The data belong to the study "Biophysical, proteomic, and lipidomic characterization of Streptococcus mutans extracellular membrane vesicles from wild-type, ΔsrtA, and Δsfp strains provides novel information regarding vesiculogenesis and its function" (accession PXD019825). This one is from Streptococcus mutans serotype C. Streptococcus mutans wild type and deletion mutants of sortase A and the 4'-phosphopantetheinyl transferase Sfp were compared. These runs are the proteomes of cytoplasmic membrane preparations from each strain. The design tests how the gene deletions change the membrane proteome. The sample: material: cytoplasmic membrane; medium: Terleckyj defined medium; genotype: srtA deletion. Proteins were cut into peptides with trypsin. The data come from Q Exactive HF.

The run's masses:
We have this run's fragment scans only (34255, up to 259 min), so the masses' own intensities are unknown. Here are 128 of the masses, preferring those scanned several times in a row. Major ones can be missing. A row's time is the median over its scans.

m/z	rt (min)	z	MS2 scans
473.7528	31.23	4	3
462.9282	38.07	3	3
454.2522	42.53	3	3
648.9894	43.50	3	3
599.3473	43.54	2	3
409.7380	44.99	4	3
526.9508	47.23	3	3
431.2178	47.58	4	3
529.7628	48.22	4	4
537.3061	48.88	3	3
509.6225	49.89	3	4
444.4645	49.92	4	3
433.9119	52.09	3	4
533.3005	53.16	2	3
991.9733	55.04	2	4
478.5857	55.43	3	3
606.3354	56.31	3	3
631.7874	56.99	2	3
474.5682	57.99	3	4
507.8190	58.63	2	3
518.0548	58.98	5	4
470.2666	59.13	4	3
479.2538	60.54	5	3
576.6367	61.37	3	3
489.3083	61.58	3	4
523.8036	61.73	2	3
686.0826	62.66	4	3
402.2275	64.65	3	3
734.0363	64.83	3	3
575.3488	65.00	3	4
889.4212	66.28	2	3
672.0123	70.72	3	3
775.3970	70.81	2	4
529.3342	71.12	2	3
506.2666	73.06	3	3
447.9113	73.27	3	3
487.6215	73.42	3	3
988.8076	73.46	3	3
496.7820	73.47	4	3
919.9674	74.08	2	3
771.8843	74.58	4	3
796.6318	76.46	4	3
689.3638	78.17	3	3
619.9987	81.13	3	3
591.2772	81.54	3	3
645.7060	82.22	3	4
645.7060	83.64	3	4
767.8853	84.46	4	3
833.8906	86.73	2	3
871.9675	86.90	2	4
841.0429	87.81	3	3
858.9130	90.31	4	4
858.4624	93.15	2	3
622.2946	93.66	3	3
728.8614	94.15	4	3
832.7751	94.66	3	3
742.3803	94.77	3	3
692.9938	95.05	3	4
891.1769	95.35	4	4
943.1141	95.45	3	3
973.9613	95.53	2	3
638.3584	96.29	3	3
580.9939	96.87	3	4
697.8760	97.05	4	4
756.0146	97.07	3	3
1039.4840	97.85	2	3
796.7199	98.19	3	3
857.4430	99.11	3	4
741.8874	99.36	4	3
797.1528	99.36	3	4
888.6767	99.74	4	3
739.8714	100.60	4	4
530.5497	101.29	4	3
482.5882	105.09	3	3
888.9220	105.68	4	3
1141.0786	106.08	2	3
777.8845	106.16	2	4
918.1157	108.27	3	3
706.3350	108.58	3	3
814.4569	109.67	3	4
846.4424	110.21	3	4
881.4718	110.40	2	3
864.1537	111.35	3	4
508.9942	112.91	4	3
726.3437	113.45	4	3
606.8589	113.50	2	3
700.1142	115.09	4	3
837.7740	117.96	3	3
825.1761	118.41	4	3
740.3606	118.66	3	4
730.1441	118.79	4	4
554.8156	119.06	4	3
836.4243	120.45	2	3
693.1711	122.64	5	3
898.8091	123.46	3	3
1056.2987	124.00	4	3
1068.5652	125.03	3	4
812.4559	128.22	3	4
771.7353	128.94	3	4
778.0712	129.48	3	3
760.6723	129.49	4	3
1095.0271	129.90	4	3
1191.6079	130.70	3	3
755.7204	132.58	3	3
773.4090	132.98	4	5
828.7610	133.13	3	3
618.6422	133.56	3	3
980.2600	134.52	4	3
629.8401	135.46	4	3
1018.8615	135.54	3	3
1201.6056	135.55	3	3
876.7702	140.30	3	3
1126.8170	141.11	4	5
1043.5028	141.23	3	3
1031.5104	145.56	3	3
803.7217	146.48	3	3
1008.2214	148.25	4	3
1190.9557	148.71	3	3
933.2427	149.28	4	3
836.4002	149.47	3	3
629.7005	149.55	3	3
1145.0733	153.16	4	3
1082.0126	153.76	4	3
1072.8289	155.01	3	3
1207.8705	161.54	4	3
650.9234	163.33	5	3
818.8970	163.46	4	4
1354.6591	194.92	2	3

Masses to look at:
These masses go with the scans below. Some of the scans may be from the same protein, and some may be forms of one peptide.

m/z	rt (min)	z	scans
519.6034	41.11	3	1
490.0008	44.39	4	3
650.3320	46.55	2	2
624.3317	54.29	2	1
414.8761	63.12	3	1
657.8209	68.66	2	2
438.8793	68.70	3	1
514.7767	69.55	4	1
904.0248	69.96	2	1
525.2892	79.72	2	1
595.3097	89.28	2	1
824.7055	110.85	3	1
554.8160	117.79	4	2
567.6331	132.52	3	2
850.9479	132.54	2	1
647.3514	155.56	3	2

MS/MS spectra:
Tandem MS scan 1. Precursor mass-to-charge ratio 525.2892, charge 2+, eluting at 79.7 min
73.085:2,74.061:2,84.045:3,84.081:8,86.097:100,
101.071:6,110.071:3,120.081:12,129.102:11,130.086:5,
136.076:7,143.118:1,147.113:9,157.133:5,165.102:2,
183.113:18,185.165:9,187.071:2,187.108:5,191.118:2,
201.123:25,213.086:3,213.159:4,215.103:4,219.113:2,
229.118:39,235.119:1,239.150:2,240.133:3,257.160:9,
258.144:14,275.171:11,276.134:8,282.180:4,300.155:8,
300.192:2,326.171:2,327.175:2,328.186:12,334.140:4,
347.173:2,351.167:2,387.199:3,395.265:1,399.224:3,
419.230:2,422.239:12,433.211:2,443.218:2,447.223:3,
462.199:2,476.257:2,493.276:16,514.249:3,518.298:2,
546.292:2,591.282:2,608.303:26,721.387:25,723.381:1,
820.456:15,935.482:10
Fragment annotation:
| m/z | ion |
|---|---|
| 147.113 | y1+ +K |
| 275.171 | y2+ +Q |
| 422.239 | y3+ +F |
| 493.276 | y4+ +A |
| 608.303 | y5+ +D |
| 721.387 | y6+ +L |
| 820.456 | y7+ +V |
| 935.482 | y8+ +D |
| 229.118 | b2+ +LD |
| 328.186 | b3+ +V |
| 129.102 | y1-H2O+ |
| 130.086 | y1-NH3+ |
| 257.160 | y2-H2O+ |
| 258.144 | y2-NH3+ |
| 591.282 | y5-NH3+ |
| 201.123 | a2+ |
| 300.192 | a3+ |
| 185.165 | int(VL-CO) |
| 187.071 | int(DA) |
| 187.108 | int(DV-CO) |
| 191.118 | int(AF-CO) |
| 213.159 | int(VL) |
| 215.103 | int(DV) |
| 219.113 | int(AF) |
| 276.134 | int(FQ) |
| 300.155 | int(LDA) |
| 334.140 | int(DAF) |
| 347.173 | int(AFQ) |
| 399.224 | int(VLDA) |
| 447.223 | int(LDAF) |
| 462.199 | int(DAFQ) |
| 84.045 | immonium Q-NH3 |
| 84.081 | immonium K-NH3 |
| 86.097 | immonium L/I |
| 101.071 | immonium Q |
| 120.081 | immonium F |
Shortlist:
1) LDVLDAFQK via the M+1 peak, firm
Source protein: DNA-directed RNA polymerase subunit beta' (rpoC, Q8DS47)

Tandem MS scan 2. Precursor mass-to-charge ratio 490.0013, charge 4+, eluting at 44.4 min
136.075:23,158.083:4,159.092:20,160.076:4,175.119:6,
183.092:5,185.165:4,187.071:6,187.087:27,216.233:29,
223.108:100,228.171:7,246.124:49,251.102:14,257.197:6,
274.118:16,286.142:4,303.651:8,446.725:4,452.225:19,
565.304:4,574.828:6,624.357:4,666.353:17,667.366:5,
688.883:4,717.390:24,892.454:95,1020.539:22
Fragment annotation:
| m/z | ion |
|---|---|
| 175.119 | y1+ +R |
| 452.225 | y3+ +NY |
| 565.304 | y4+ +I |
| 666.353 | y5+ +T |
| 892.454 | y7+ +PE |
| 446.725 | y7++ |
| 1020.539 | y8+ +K |
| 574.828 | y9++ +K |
| 624.357 | y10++ +V |
| 688.883 | y11++ +E |
| 717.390 | y12++ +G |
| 274.118 | b2+ +SW |
| 246.124 | a2+ |
| 187.071 | int(GE) |
| 223.108 | int(SY-CO) |
| 228.171 | int(VK) |
| 251.102 | int(SY) |
| 257.197 | int(KK) |
| 136.075 | immonium Y |
| 159.092 | immonium W |
Shortlist:
1) SWSYGEVKKPETINYR, firm
Source protein: DNA-directed RNA polymerase subunit beta' (rpoC, Q8DS47)

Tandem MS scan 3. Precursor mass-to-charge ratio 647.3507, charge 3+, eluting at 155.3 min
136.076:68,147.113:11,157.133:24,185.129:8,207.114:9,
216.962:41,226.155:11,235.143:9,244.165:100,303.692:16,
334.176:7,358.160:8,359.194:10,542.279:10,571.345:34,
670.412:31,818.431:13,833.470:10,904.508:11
Fragment annotation:
| m/z | ion |
|---|---|
| 147.113 | y1+ +K |
| 244.165 | y2+ +P |
| 359.194 | y3+ +D |
| 571.345 | y5+ +VI |
| 670.412 | y6+ +V |
| 833.470 | y7+ +Y |
| 904.508 | y8+ +A |
| 185.129 | b2+ +AL |
| 542.279 | b5+ +EEV |
| 818.431 | b7+ +IY |
| 226.155 | y2-H2O+ |
| 157.133 | a2+ |
| 334.176 | int(AYV) |
| 358.160 | int(EEV) |
| 136.076 | immonium Y |
Shortlist:
1) ALEEVIYFAAYVVIDPK, firm
Source protein: DNA-directed RNA polymerase subunit beta' (rpoC, Q8DS47)

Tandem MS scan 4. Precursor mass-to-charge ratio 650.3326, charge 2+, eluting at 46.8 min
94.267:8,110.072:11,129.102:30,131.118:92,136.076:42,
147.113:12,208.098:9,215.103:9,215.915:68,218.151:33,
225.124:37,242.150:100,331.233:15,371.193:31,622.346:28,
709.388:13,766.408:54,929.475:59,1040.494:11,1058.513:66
Fragment annotation:
| m/z | ion |
|---|---|
| 147.113 | y1+ +K |
| 218.151 | y2+ +A |
| 331.233 | y3+ +I |
| 709.388 | y7+ |
| 766.408 | y8+ +G |
| 929.475 | y9+ +Y |
| 1058.513 | y10+ +E |
| 242.150 | b2+ +LQ |
| 371.193 | b3+ +E |
| 129.102 | y1-H2O+ |
| 1040.494 | y10-H2O+ |
| 225.124 | b2-NH3+ |
| 136.076 | immonium Y |
Shortlist:
1) LQEYGSGSFIAK, firm
Source protein: DNA-directed RNA polymerase subunit beta' (rpoC, Q8DS47)

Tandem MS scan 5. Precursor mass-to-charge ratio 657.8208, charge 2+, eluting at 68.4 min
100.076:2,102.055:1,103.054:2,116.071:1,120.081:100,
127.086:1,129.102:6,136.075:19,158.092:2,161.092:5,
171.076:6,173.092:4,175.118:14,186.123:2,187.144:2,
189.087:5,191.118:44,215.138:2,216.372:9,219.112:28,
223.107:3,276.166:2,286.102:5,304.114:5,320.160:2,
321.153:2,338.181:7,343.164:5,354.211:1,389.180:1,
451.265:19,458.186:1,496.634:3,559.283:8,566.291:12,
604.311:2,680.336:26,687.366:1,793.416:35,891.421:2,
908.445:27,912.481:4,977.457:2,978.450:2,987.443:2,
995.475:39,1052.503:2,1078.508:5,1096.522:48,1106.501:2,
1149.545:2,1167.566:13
Fragment annotation:
| m/z | ion |
|---|---|
| 175.118 | y1+ +R |
| 338.181 | y2+ +Y |
| 451.265 | y3+ +L |
| 566.291 | y4+ +D |
| 680.336 | y5+ +N |
| 793.416 | y6+ +L |
| 908.445 | y7+ +D |
| 995.475 | y8+ +S |
| 1096.522 | y9+ +T |
| 1167.566 | y10+ +A |
| 219.112 | b2+ +FA |
| 320.160 | b3+ +T |
| 977.457 | b9+ |
| 158.092 | y1-NH3+ |
| 321.153 | y2-NH3+ |
| 891.421 | y7-NH3+ |
| 978.450 | y8-NH3+ |
| 1078.508 | y9-H2O+ |
| 1149.545 | y10-H2O+ |
| 389.180 | b4-H2O+ |
| 191.118 | a2+ |
| 161.092 | int(TS-CO) |
| 171.076 | int(TS-H2O) |
| 173.092 | int(AT) |
| 189.087 | int(TS) |
| 286.102 | int(TSD-H2O) |
| 304.114 | int(TSD) |
| 458.186 | int(DLND) |
| 120.081 | immonium F |
| 136.075 | immonium Y |
Shortlist:
1) FATSDLNDLYR, firm
Source protein: DNA-directed RNA polymerase subunit beta' (rpoC, Q8DS47)

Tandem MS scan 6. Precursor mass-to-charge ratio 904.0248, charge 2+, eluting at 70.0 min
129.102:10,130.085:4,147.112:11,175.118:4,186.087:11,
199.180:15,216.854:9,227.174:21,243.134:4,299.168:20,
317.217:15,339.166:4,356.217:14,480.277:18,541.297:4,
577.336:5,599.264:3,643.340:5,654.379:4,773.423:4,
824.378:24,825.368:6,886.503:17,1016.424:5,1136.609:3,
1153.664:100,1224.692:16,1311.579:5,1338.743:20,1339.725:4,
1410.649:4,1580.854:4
Fragment annotation:
| m/z | ion |
|---|---|
| 175.118 | y1+ +R |
| 773.423 | y6+ |
| 886.503 | y7+ +I |
| 1153.664 | y10+ +PGI |
| 577.336 | y10++ |
| 1224.692 | y11+ +A |
| 1338.743 | y12+ +N |
| 227.174 | b2+ +LL |
| 356.217 | b3+ +E |
| 654.379 | b6+ +LNA |
| 199.180 | a2+ |
| 186.087 | int(NA) |
| 243.134 | int(LE) |
| 299.168 | int(LNA) |
Shortlist:
1) LLELNAPGIIVQNEKR, firm
Source protein: DNA-directed RNA polymerase subunit beta' (rpoC, Q8DS47)

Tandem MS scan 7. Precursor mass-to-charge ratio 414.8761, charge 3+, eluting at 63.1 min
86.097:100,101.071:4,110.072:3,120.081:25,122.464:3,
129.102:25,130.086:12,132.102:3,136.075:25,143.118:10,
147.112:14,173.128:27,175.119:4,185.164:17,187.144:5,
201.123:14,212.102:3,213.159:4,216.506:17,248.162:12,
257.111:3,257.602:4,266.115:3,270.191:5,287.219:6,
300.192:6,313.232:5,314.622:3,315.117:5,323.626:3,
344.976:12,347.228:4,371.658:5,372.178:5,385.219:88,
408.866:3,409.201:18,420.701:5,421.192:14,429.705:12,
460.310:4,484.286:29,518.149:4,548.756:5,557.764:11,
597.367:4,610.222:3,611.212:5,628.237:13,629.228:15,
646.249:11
Fragment annotation:
| m/z | ion |
|---|---|
| 147.112 | y1+ +K |
| 646.249 | y5+ |
| 323.626 | y5++ |
| 429.705 | y7++ +VL |
| 270.191 | b2+ +RL |
| 385.219 | b3+ +D |
| 484.286 | b4+ +V |
| 597.367 | b5+ +L |
| 548.756 | b9++ |
| 129.102 | y1-H2O+ |
| 130.086 | y1-NH3+ |
| 628.237 | y5-H2O+ |
| 629.228 | y5-NH3+ |
| 314.622 | y5-H2O++ |
| 315.117 | y5-NH3++ |
| 371.658 | y6-NH3++ |
| 420.701 | y7-H2O++ |
| 421.192 | y7-NH3++ |
| 409.201 | prec-NH3+++ |
| 185.164 | int(VL-CO) |
| 213.159 | int(VL) |
| 86.097 | immonium L/I |
| 101.071 | immonium Q |
| 120.081 | immonium F |
Shortlist:
1) RLDVLDAFQK + a calcium ion in place of two protons (+37.947 Da) (site open), good
Source protein: DNA-directed RNA polymerase subunit beta' (rpoC, Q8DS47)

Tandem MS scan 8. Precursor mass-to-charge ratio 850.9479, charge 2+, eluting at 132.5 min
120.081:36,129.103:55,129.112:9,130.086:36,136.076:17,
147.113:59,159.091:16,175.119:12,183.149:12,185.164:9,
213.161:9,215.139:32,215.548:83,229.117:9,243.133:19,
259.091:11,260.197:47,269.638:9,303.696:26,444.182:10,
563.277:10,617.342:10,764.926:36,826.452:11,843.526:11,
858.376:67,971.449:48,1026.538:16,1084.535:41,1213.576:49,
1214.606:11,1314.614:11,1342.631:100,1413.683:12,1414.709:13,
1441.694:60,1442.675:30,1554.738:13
Fragment annotation:
| m/z | ion |
|---|---|
| 147.113 | y1+ +K |
| 260.197 | y2+ +I |
| 617.342 | y5+ +EEV |
| 843.526 | y7+ +IL |
| 764.926 | y12++ |
| 444.182 | b4+ |
| 858.376 | b7+ +IWD |
| 971.449 | b8+ +I |
| 1084.535 | b9+ +L |
| 1213.576 | b10+ +E |
| 1342.631 | b11+ +E |
| 1441.694 | b12+ +V |
| 129.103 | y1-H2O+ |
| 130.086 | y1-NH3+ |
| 185.164 | int(VI-CO) |
| 213.161 | int(VI) |
| 215.139 | int(LE-CO) |
| 229.117 | int(DI) |
| 243.133 | int(LE) |
| 259.091 | int(EE) |
| 129.112 | immonium R |
| 159.091 | immonium W |
Shortlist:
1) GDDRIWDILEEVIK, firm
Source protein: DNA-directed RNA polymerase subunit beta' (rpoC, Q8DS47)

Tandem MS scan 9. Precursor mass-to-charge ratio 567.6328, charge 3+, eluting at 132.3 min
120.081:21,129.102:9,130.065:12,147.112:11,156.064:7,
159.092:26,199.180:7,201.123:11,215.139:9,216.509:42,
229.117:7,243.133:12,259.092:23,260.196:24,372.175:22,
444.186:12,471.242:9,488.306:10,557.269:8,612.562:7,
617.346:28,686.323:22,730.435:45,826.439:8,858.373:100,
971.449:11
Same neutral mass as scan 8, at another charge and at about the same time. The peaks in common include that scan's b4+, b7+, b8+, y1+, y2+ and y5+.
Fragment annotation:
| m/z | ion |
|---|---|
| 147.112 | y1+ +K |
| 260.196 | y2+ +I |
| 488.306 | y4+ +EV |
| 617.346 | y5+ +E |
| 730.435 | y6+ +L |
| 444.186 | b4+ |
| 557.269 | b5+ +I |
| 372.175 | b6++ +W |
| 858.373 | b7+ +D |
| 971.449 | b8+ +I |
| 129.102 | y1-H2O+ |
| 201.123 | int(DI-CO) |
| 215.139 | int(LE-CO) |
| 229.117 | int(DI) |
| 243.133 | int(LE) |
| 259.092 | int(EE) |
| 471.242 | int(DILE) |
| 159.092 | immonium W |
Shortlist:
1) GDDRIWDILEEVIK, firm
Source protein: DNA-directed RNA polymerase subunit beta' (rpoC, Q8DS47)

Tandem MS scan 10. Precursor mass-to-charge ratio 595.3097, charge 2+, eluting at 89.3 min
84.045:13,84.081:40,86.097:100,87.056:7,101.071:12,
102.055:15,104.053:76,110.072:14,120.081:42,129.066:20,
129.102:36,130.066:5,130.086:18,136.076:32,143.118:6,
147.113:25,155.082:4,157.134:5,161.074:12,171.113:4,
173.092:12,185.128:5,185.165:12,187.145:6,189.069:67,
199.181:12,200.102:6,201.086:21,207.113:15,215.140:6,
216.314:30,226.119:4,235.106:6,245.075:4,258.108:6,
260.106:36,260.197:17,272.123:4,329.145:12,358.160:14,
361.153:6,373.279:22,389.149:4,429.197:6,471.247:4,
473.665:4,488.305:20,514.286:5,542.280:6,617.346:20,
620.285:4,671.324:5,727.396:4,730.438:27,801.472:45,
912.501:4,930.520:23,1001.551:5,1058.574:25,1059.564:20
Fragment annotation:
| m/z | ion |
|---|---|
| 147.113 | y1+ +K |
| 260.197 | y2+ +L |
| 373.279 | y3+ +L |
| 488.305 | y4+ +D |
| 617.346 | y5+ +Q[Deamidated] |
| 730.438 | y6+ +I |
| 801.472 | y7+ +A |
| 930.520 | y8+ +E |
| 1001.551 | y9+ +A |
| 1058.574 | y10+ +G |
| 189.069 | b2+ +MG |
| 260.106 | b3+ +A |
| 389.149 | b4+ +E |
| 129.102 | y1-H2O+ |
| 130.086 | y1-NH3+ |
| 912.501 | y8-H2O+ |
| 161.074 | a2+ |
| 361.153 | a4+ |
| 101.071 | int(GA-CO) |
| 129.066 | int(GA) |
| 157.134 | int(AI-CO) |
| 173.092 | int(AE-CO) |
| 185.128 | int(AI) |
| 201.086 | int(AE) |
| 245.075 | int(Q[Deamidated]D) |
| 258.108 | int(GAE) |
| 272.123 | int(AEA) |
| 329.145 | int(GAEA) |
| 358.160 | int(IQ[Deamidated]D) |
| 429.197 | int(AIQ[Deamidated]D) |
| 471.247 | int(IQ[Deamidated]DL) |
| 84.045 | immonium E-H2O |
| 84.081 | immonium K-NH3 |
| 86.097 | immonium L/I |
| 102.055 | immonium E |
| 104.053 | immonium M |
Shortlist:
1) MGAEAIQ[Deamidated]DLLK, firm
Source protein: DNA-directed RNA polymerase subunit beta' (rpoC, Q8DS47)

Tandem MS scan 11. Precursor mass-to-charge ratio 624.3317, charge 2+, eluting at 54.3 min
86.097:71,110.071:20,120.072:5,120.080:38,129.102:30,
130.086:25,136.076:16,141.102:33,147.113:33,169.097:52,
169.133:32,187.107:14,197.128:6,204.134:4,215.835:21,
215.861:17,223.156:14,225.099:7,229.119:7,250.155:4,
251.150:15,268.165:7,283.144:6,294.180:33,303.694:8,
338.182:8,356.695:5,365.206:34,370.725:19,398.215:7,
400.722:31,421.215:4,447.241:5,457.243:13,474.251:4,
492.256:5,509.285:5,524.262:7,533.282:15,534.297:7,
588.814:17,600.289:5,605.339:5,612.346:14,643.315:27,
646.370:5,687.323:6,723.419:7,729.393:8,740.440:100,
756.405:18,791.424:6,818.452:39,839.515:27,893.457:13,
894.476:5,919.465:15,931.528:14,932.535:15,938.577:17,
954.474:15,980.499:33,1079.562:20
Fragment annotation:
| m/z | ion |
|---|---|
| 147.113 | y1+ +K |
| 294.180 | y2+ +F |
| 457.243 | y3+ +Y |
| 643.315 | y4+ +W |
| 756.405 | y5+ +I |
| 893.457 | y6+ +H |
| 447.241 | y6++ |
| 980.499 | y7+ +S |
| 1079.562 | y8+ +V |
| 588.814 | y9++ +P |
| 169.097 | b2+ +AP |
| 268.165 | b3+ +V |
| 492.256 | b5+ +SH |
| 605.339 | b6+ +I |
| 791.424 | b7+ +W |
| 954.474 | b8+ +Y |
| 129.102 | y1-H2O+ |
| 130.086 | y1-NH3+ |
| 250.155 | b3-H2O+ |
| 474.251 | b5-H2O+ |
| 141.102 | a2+ |
| 169.133 | int(PV-CO) |
| 187.107 | int(VS) |
| 197.128 | int(PV) |
| 225.099 | int(SH) |
| 338.182 | int(SHI) |
| 421.215 | int(PVSH) |
| 524.262 | int(SHIW) |
| 600.289 | int(HIWY) |
| 86.097 | immonium L/I |
| 110.071 | immonium H |
| 120.080 | immonium F |
| 136.076 | immonium Y |
Shortlist:
1) APVSHIWYFK, firm
Source protein: DNA-directed RNA polymerase subunit beta' (rpoC, Q8DS47)
Likely also present: HIAPNLTAIVVPGSRPVK/3 at m/z 623.71, with b2+ 251.150, b5+ 533.282, y7+ 740.440, b8+ 818.452, b9+ 931.528, y9+ 938.577

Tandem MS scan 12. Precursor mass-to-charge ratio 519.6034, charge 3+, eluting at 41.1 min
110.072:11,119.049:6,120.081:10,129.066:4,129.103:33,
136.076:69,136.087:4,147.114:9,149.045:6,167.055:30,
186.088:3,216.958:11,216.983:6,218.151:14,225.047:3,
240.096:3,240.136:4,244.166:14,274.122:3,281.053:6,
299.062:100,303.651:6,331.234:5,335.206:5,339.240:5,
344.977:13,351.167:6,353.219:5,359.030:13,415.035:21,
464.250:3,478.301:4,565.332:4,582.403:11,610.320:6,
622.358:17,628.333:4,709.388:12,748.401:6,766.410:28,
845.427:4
Relative to scan 4, this peptide measures about 257.14 Da heavier. Shared peaks include scan 4's y1+, y2+, y3+, y7+ and y8+. Moved by the same mass: that scan's b3+ to 628.333 (b5+ here).
Fragment annotation:
| m/z | ion |
|---|---|
| 147.114 | y1+ +K |
| 218.151 | y2+ +A |
| 331.234 | y3+ +I |
| 478.301 | y4+ +F |
| 565.332 | y5+ +S |
| 622.358 | y6+ +G |
| 709.388 | y7+ +S |
| 766.410 | y8+ +G |
| 628.333 | b5+ |
| 129.103 | y1-H2O+ |
| 748.401 | y8-H2O+ |
| 240.136 | b2-H2O+ |
| 353.219 | b3-H2O+ |
| 610.320 | b5-H2O+ |
| 120.081 | immonium F |
| 136.076 | immonium Y |
Shortlist:
1) EKLQEYGSGSFIAK, firm
Source protein: DNA-directed RNA polymerase subunit beta' (rpoC, Q8DS47)

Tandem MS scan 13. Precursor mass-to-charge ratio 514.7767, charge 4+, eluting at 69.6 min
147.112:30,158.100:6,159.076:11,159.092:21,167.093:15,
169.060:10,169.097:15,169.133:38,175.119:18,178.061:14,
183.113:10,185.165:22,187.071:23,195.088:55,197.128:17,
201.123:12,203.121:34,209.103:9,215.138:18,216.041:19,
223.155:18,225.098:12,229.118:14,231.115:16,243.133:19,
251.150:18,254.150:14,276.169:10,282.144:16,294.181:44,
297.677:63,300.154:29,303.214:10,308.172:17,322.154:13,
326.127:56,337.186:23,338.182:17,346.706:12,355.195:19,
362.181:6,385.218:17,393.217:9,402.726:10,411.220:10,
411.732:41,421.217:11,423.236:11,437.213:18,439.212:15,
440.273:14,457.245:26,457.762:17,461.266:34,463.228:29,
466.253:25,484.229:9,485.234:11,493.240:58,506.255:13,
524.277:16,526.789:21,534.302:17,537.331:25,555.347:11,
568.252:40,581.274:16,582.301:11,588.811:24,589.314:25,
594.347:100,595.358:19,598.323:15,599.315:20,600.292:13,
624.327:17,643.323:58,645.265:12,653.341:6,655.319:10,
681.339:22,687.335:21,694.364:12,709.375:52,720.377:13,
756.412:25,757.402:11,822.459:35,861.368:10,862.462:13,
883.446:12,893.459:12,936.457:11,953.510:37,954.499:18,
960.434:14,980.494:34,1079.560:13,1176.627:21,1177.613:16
Against scan 11, the neutral mass is about 808.43 Da heavier. The peaks in common include that scan's y2+, y3+, y4+, y5+, y6+, y7+, y8+ and y9++.
Fragment annotation:
| m/z | ion |
|---|---|
| 147.112 | y1+ +K |
| 294.181 | y2+ +F |
| 457.245 | y3+ +Y |
| 643.323 | y4+ +W |
| 756.412 | y5+ +I |
| 893.459 | y6+ +H |
| 980.494 | y7+ +S |
| 1079.560 | y8+ +V |
| 1176.627 | y9+ +P |
| 588.811 | y9++ |
| 624.327 | y10++ +A |
| 326.127 | b3+ +MGH |
| 439.212 | b4+ +I |
| 568.252 | b5+ +E |
| 681.339 | b6+ +L |
| 276.169 | y2-H2O+ |
| 954.499 | y16-NH3++ |
| 862.462 | b8-H2O+ |
| 411.220 | a4+ |
| 653.341 | a6+ |
| 308.172 | int(GHI) |
| 338.182 | int(SHI) |
| 355.195 | int(APVS) |
| 421.217 | int(PVSH) |
| 437.213 | int(GHIE) |
| 534.302 | int(PVSHI) |
| 600.292 | int(HIWY) |
| 720.377 | int(PVSHIW) |
| 159.092 | immonium W |
| 589.314 | y9++ iso1 |
Shortlist:
1) MGHIELKAPVSHIWYFK, firm
Source protein: DNA-directed RNA polymerase subunit beta' (rpoC, Q8DS47)
Likely also present: EGLMTTIHAYTGDQMVLDGPHRK/5 at m/z 514.85, with b2+ 187.071, b3+ 300.154, y2+ 303.214, y3+ 440.273, y5+ 594.347, y6+ 709.375, y7+ 822.459

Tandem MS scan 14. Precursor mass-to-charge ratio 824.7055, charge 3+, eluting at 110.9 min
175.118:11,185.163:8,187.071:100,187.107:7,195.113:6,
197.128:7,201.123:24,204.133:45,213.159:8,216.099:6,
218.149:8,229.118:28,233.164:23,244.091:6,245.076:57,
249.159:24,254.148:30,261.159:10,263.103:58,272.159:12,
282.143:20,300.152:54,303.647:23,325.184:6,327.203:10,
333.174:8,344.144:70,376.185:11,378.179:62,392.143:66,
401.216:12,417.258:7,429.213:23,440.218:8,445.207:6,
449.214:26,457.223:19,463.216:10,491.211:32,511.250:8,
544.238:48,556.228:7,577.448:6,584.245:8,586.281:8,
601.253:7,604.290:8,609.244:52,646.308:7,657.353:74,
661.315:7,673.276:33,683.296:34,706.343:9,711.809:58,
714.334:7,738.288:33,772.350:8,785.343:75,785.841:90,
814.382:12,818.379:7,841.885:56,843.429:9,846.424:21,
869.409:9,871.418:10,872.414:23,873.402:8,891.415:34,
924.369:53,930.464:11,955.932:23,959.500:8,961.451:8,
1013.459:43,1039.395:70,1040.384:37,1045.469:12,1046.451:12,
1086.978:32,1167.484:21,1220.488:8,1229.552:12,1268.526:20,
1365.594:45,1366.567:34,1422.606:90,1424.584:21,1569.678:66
Fragment annotation:
| m/z | ion |
|---|---|
| 204.133 | y2+ +GK |
| 378.179 | y3+ +C[Propionamide] |
| 449.214 | y4+ +A |
| 609.244 | y5+ +C[Carbamidomethyl] |
| 738.288 | y6+ +E |
| 924.369 | y7+ +W |
| 1039.395 | y8+ +D |
| 1167.484 | y9+ +K |
| 584.245 | y9++ |
| 1268.526 | y10+ +T |
| 1365.594 | y11+ +P |
| 683.296 | y11++ |
| 1422.606 | y12+ +G |
| 711.809 | y12++ |
| 1569.678 | y13+ +F |
| 785.343 | y13++ |
| 841.885 | y14++ +I |
| 891.415 | y15++ +V |
| 955.932 | y16++ +E |
| 1013.459 | y17++ +D |
| 1086.978 | y18++ +F |
| 187.071 | b2+ +EG |
| 300.152 | b3+ +L |
| 187.107 | y2-NH3+ |
| 282.143 | b3-H2O+ |
| 429.213 | b4-H2O+ |
| 544.238 | b5-H2O+ |
| 673.276 | b6-H2O+ |
| 772.350 | b7-H2O+ |
| 272.159 | a3+ |
| 185.163 | int(VI-CO) |
| 201.123 | int(EV-CO) |
| 213.159 | int(VI) |
| 229.118 | int(EV) |
| 233.164 | int(LF-CO) |
| 245.076 | int(DE) |
| 261.159 | int(LF) |
| 263.103 | int(FD) |
| 327.203 | int(PTK) |
| 344.144 | int(DEV) |
| 376.185 | int(LFD) |
| 392.143 | int(FDE) |
| 491.211 | int(FDEV) |
| 785.841 | y13++ iso1 |
Shortlist:
1) EGLFDEVIFGPTKDWEC[Carbamidomethyl]AC[Propionamide]GK, fair
Source protein: DNA-directed RNA polymerase subunit beta' (rpoC, Q8DS47), if the peptide is right

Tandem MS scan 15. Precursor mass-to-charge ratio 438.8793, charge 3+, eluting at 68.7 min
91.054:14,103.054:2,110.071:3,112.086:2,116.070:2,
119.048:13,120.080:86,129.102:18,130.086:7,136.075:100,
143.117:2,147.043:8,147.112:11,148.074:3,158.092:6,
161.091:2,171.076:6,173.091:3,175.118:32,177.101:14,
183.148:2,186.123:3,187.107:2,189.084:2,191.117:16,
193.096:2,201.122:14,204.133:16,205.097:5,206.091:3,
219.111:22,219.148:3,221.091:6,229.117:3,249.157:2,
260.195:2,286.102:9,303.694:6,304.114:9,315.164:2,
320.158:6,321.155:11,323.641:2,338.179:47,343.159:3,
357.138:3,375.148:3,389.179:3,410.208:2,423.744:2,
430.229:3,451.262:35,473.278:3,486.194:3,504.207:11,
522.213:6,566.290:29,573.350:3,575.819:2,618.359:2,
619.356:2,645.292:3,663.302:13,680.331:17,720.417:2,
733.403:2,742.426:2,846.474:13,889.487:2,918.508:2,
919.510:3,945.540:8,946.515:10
Same neutral mass as scan 5, at another charge and at about the same time. Recurring here: that scan's b2+, b3+, y1+, y2+, y3+, y4+ and y5+.
Fragment annotation:
| m/z | ion |
|---|---|
| 175.118 | y1+ +R |
| 338.179 | y2+ +Y |
| 451.262 | y3+ +L |
| 566.290 | y4+ +D |
| 680.331 | y5+ +N |
| 219.111 | b2+ +FA |
| 320.158 | b3+ +T |
| 522.213 | b5+ +SD |
| 158.092 | y1-NH3+ |
| 321.155 | y2-NH3+ |
| 663.302 | y5-NH3+ |
| 389.179 | b4-H2O+ |
| 504.207 | b5-H2O+ |
| 191.117 | a2+ |
| 161.091 | int(TS-CO) |
| 171.076 | int(TS-H2O) |
| 173.091 | int(AT) |
| 189.084 | int(TS) |
| 201.122 | int(DL-CO) |
| 229.117 | int(DL) |
| 286.102 | int(TSD-H2O) |
| 304.114 | int(TSD) |
| 343.159 | int(DLN) |
| 375.148 | int(ATSD) |
| 112.086 | immonium R-NH3 |
| 120.080 | immonium F |
| 136.075 | immonium Y |
Shortlist:
1) FATSDLNDLYR, good
Source protein: DNA-directed RNA polymerase subunit beta' (rpoC, Q8DS47)

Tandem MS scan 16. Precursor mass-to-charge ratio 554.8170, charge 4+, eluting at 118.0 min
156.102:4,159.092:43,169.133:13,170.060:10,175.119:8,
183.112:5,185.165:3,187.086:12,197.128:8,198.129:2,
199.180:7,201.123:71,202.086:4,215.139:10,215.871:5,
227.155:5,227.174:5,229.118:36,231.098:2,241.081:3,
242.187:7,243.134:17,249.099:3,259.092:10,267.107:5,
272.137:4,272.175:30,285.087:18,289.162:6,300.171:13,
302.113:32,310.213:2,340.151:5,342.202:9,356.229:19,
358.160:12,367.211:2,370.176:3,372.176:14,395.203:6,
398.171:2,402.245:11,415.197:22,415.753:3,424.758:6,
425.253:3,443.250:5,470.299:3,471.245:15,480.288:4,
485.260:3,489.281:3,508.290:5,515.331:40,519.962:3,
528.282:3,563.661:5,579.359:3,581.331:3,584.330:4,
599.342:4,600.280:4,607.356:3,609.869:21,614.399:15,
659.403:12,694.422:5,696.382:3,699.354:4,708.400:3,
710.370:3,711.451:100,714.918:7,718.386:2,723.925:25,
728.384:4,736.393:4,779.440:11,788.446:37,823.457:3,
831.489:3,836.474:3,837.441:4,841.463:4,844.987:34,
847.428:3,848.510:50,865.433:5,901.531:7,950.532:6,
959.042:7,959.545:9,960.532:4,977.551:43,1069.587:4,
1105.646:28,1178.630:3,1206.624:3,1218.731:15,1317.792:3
Fragment annotation:
| m/z | ion |
|---|---|
| 175.119 | y1+ +R |
| 289.162 | y2+ +N |
| 402.245 | y3+ +L |
| 515.331 | y4+ +L |
| 614.399 | y5+ +V |
| 711.451 | y6+ +P |
| 356.229 | y6++ |
| 848.510 | y7+ +H |
| 424.758 | y7++ |
| 977.551 | y8+ +E |
| 489.281 | y8++ |
| 1105.646 | y9+ +K |
| 1218.731 | y10+ +I |
| 609.869 | y10++ |
| 1317.792 | y11+ +V |
| 659.403 | y11++ |
| 723.925 | y12++ +E |
| 788.446 | y13++ +E |
| 844.987 | y14++ +L |
| 563.661 | y14+++ |
| 901.531 | y15++ +I |
| 959.042 | y16++ +D |
| 300.171 | b2+ +IW |
| 415.197 | b3+ +D |
| 528.282 | b4+ +I |
| 272.137 | y2-NH3+ |
| 694.422 | y6-NH3+ |
| 831.489 | y7-NH3+ |
| 959.545 | y8-H2O+ |
| 960.532 | y8-NH3+ |
| 714.918 | y12-H2O++ |
| 779.440 | y13-H2O++ |
| 836.474 | y14-NH3++ |
| 950.532 | y16-NH3++ |
| 272.175 | a2+ |
| 169.133 | int(PV-CO) |
| 197.128 | int(PV) |
| 199.180 | int(IL-CO) |
| 201.123 | int(DI-CO) |
| 215.139 | int(LE-CO) |
| 227.174 | int(IL) |
| 229.118 | int(DI) |
| 231.098 | int(EE-CO) |
| 241.081 | int(EE-H2O) |
| 242.187 | int(IK) |
| 243.134 | int(LE) |
| 249.099 | int(EH-H2O) |
| 259.092 | int(EE) |
| 267.107 | int(EH) |
| 302.113 | int(WD) |
| 310.213 | int(PVL) |
| 340.151 | int(EEV-H2O) |
| 342.202 | int(DIL) |
| 358.160 | int(EEV) |
| 372.176 | int(LEE) |
| 395.203 | int(KEH) |
| 470.299 | int(EVIK) |
| 471.245 | int(DILE) |
| 485.260 | int(ILEE) |
| 508.290 | int(IKEH) |
| 159.092 | immonium W |
Shortlist:
1) IWDILEEVIKEHPVLLNR, firm
Source protein: DNA-directed RNA polymerase subunit beta' (rpoC, Q8DS47)

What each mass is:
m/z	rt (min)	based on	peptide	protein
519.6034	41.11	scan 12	EKLQEYGSGSFIAK	rpoC
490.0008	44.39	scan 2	SWSYGEVKKPETINYR	rpoC
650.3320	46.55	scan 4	LQEYGSGSFIAK	rpoC
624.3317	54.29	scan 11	APVSHIWYFK	rpoC
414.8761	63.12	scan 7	RLDVLDAFQK, carrying a calcium ion in place of two protons (+37.947 Da) at an undetermined site	rpoC
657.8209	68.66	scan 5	FATSDLNDLYR	rpoC
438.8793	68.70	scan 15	FATSDLNDLYR	rpoC
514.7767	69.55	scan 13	MGHIELKAPVSHIWYFK	rpoC
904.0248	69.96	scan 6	LLELNAPGIIVQNEKR	rpoC
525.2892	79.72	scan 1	LDVLDAFQK via the M+1 peak	rpoC
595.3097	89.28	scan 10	MGAEAIQ[Deamidated]DLLK	rpoC
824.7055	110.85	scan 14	EGLFDEVIFGPTKDWEC[Carbamidomethyl]AC[Propionamide]GK (uncertain)	rpoC, if the peptide is right
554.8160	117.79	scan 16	IWDILEEVIKEHPVLLNR	rpoC
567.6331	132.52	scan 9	GDDRIWDILEEVIK	rpoC
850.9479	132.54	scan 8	GDDRIWDILEEVIK	rpoC
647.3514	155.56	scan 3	ALEEVIYFAAYVVIDPK	rpoC

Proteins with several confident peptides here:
- Scans 1, 2, 3, 4, 5, 6, 7, 8, 9, 10, 11, 12, 13, 15 and 16: 13 peptides of DNA-directed RNA polymerase subunit beta' (rpoC, Q8DS47). These scans cover residues 22-37, 92-108, 124-140, 157-181, 210-219, 250-260, 272-287 and 394-415 of its 1209 residues. Scan 14 may belong here too.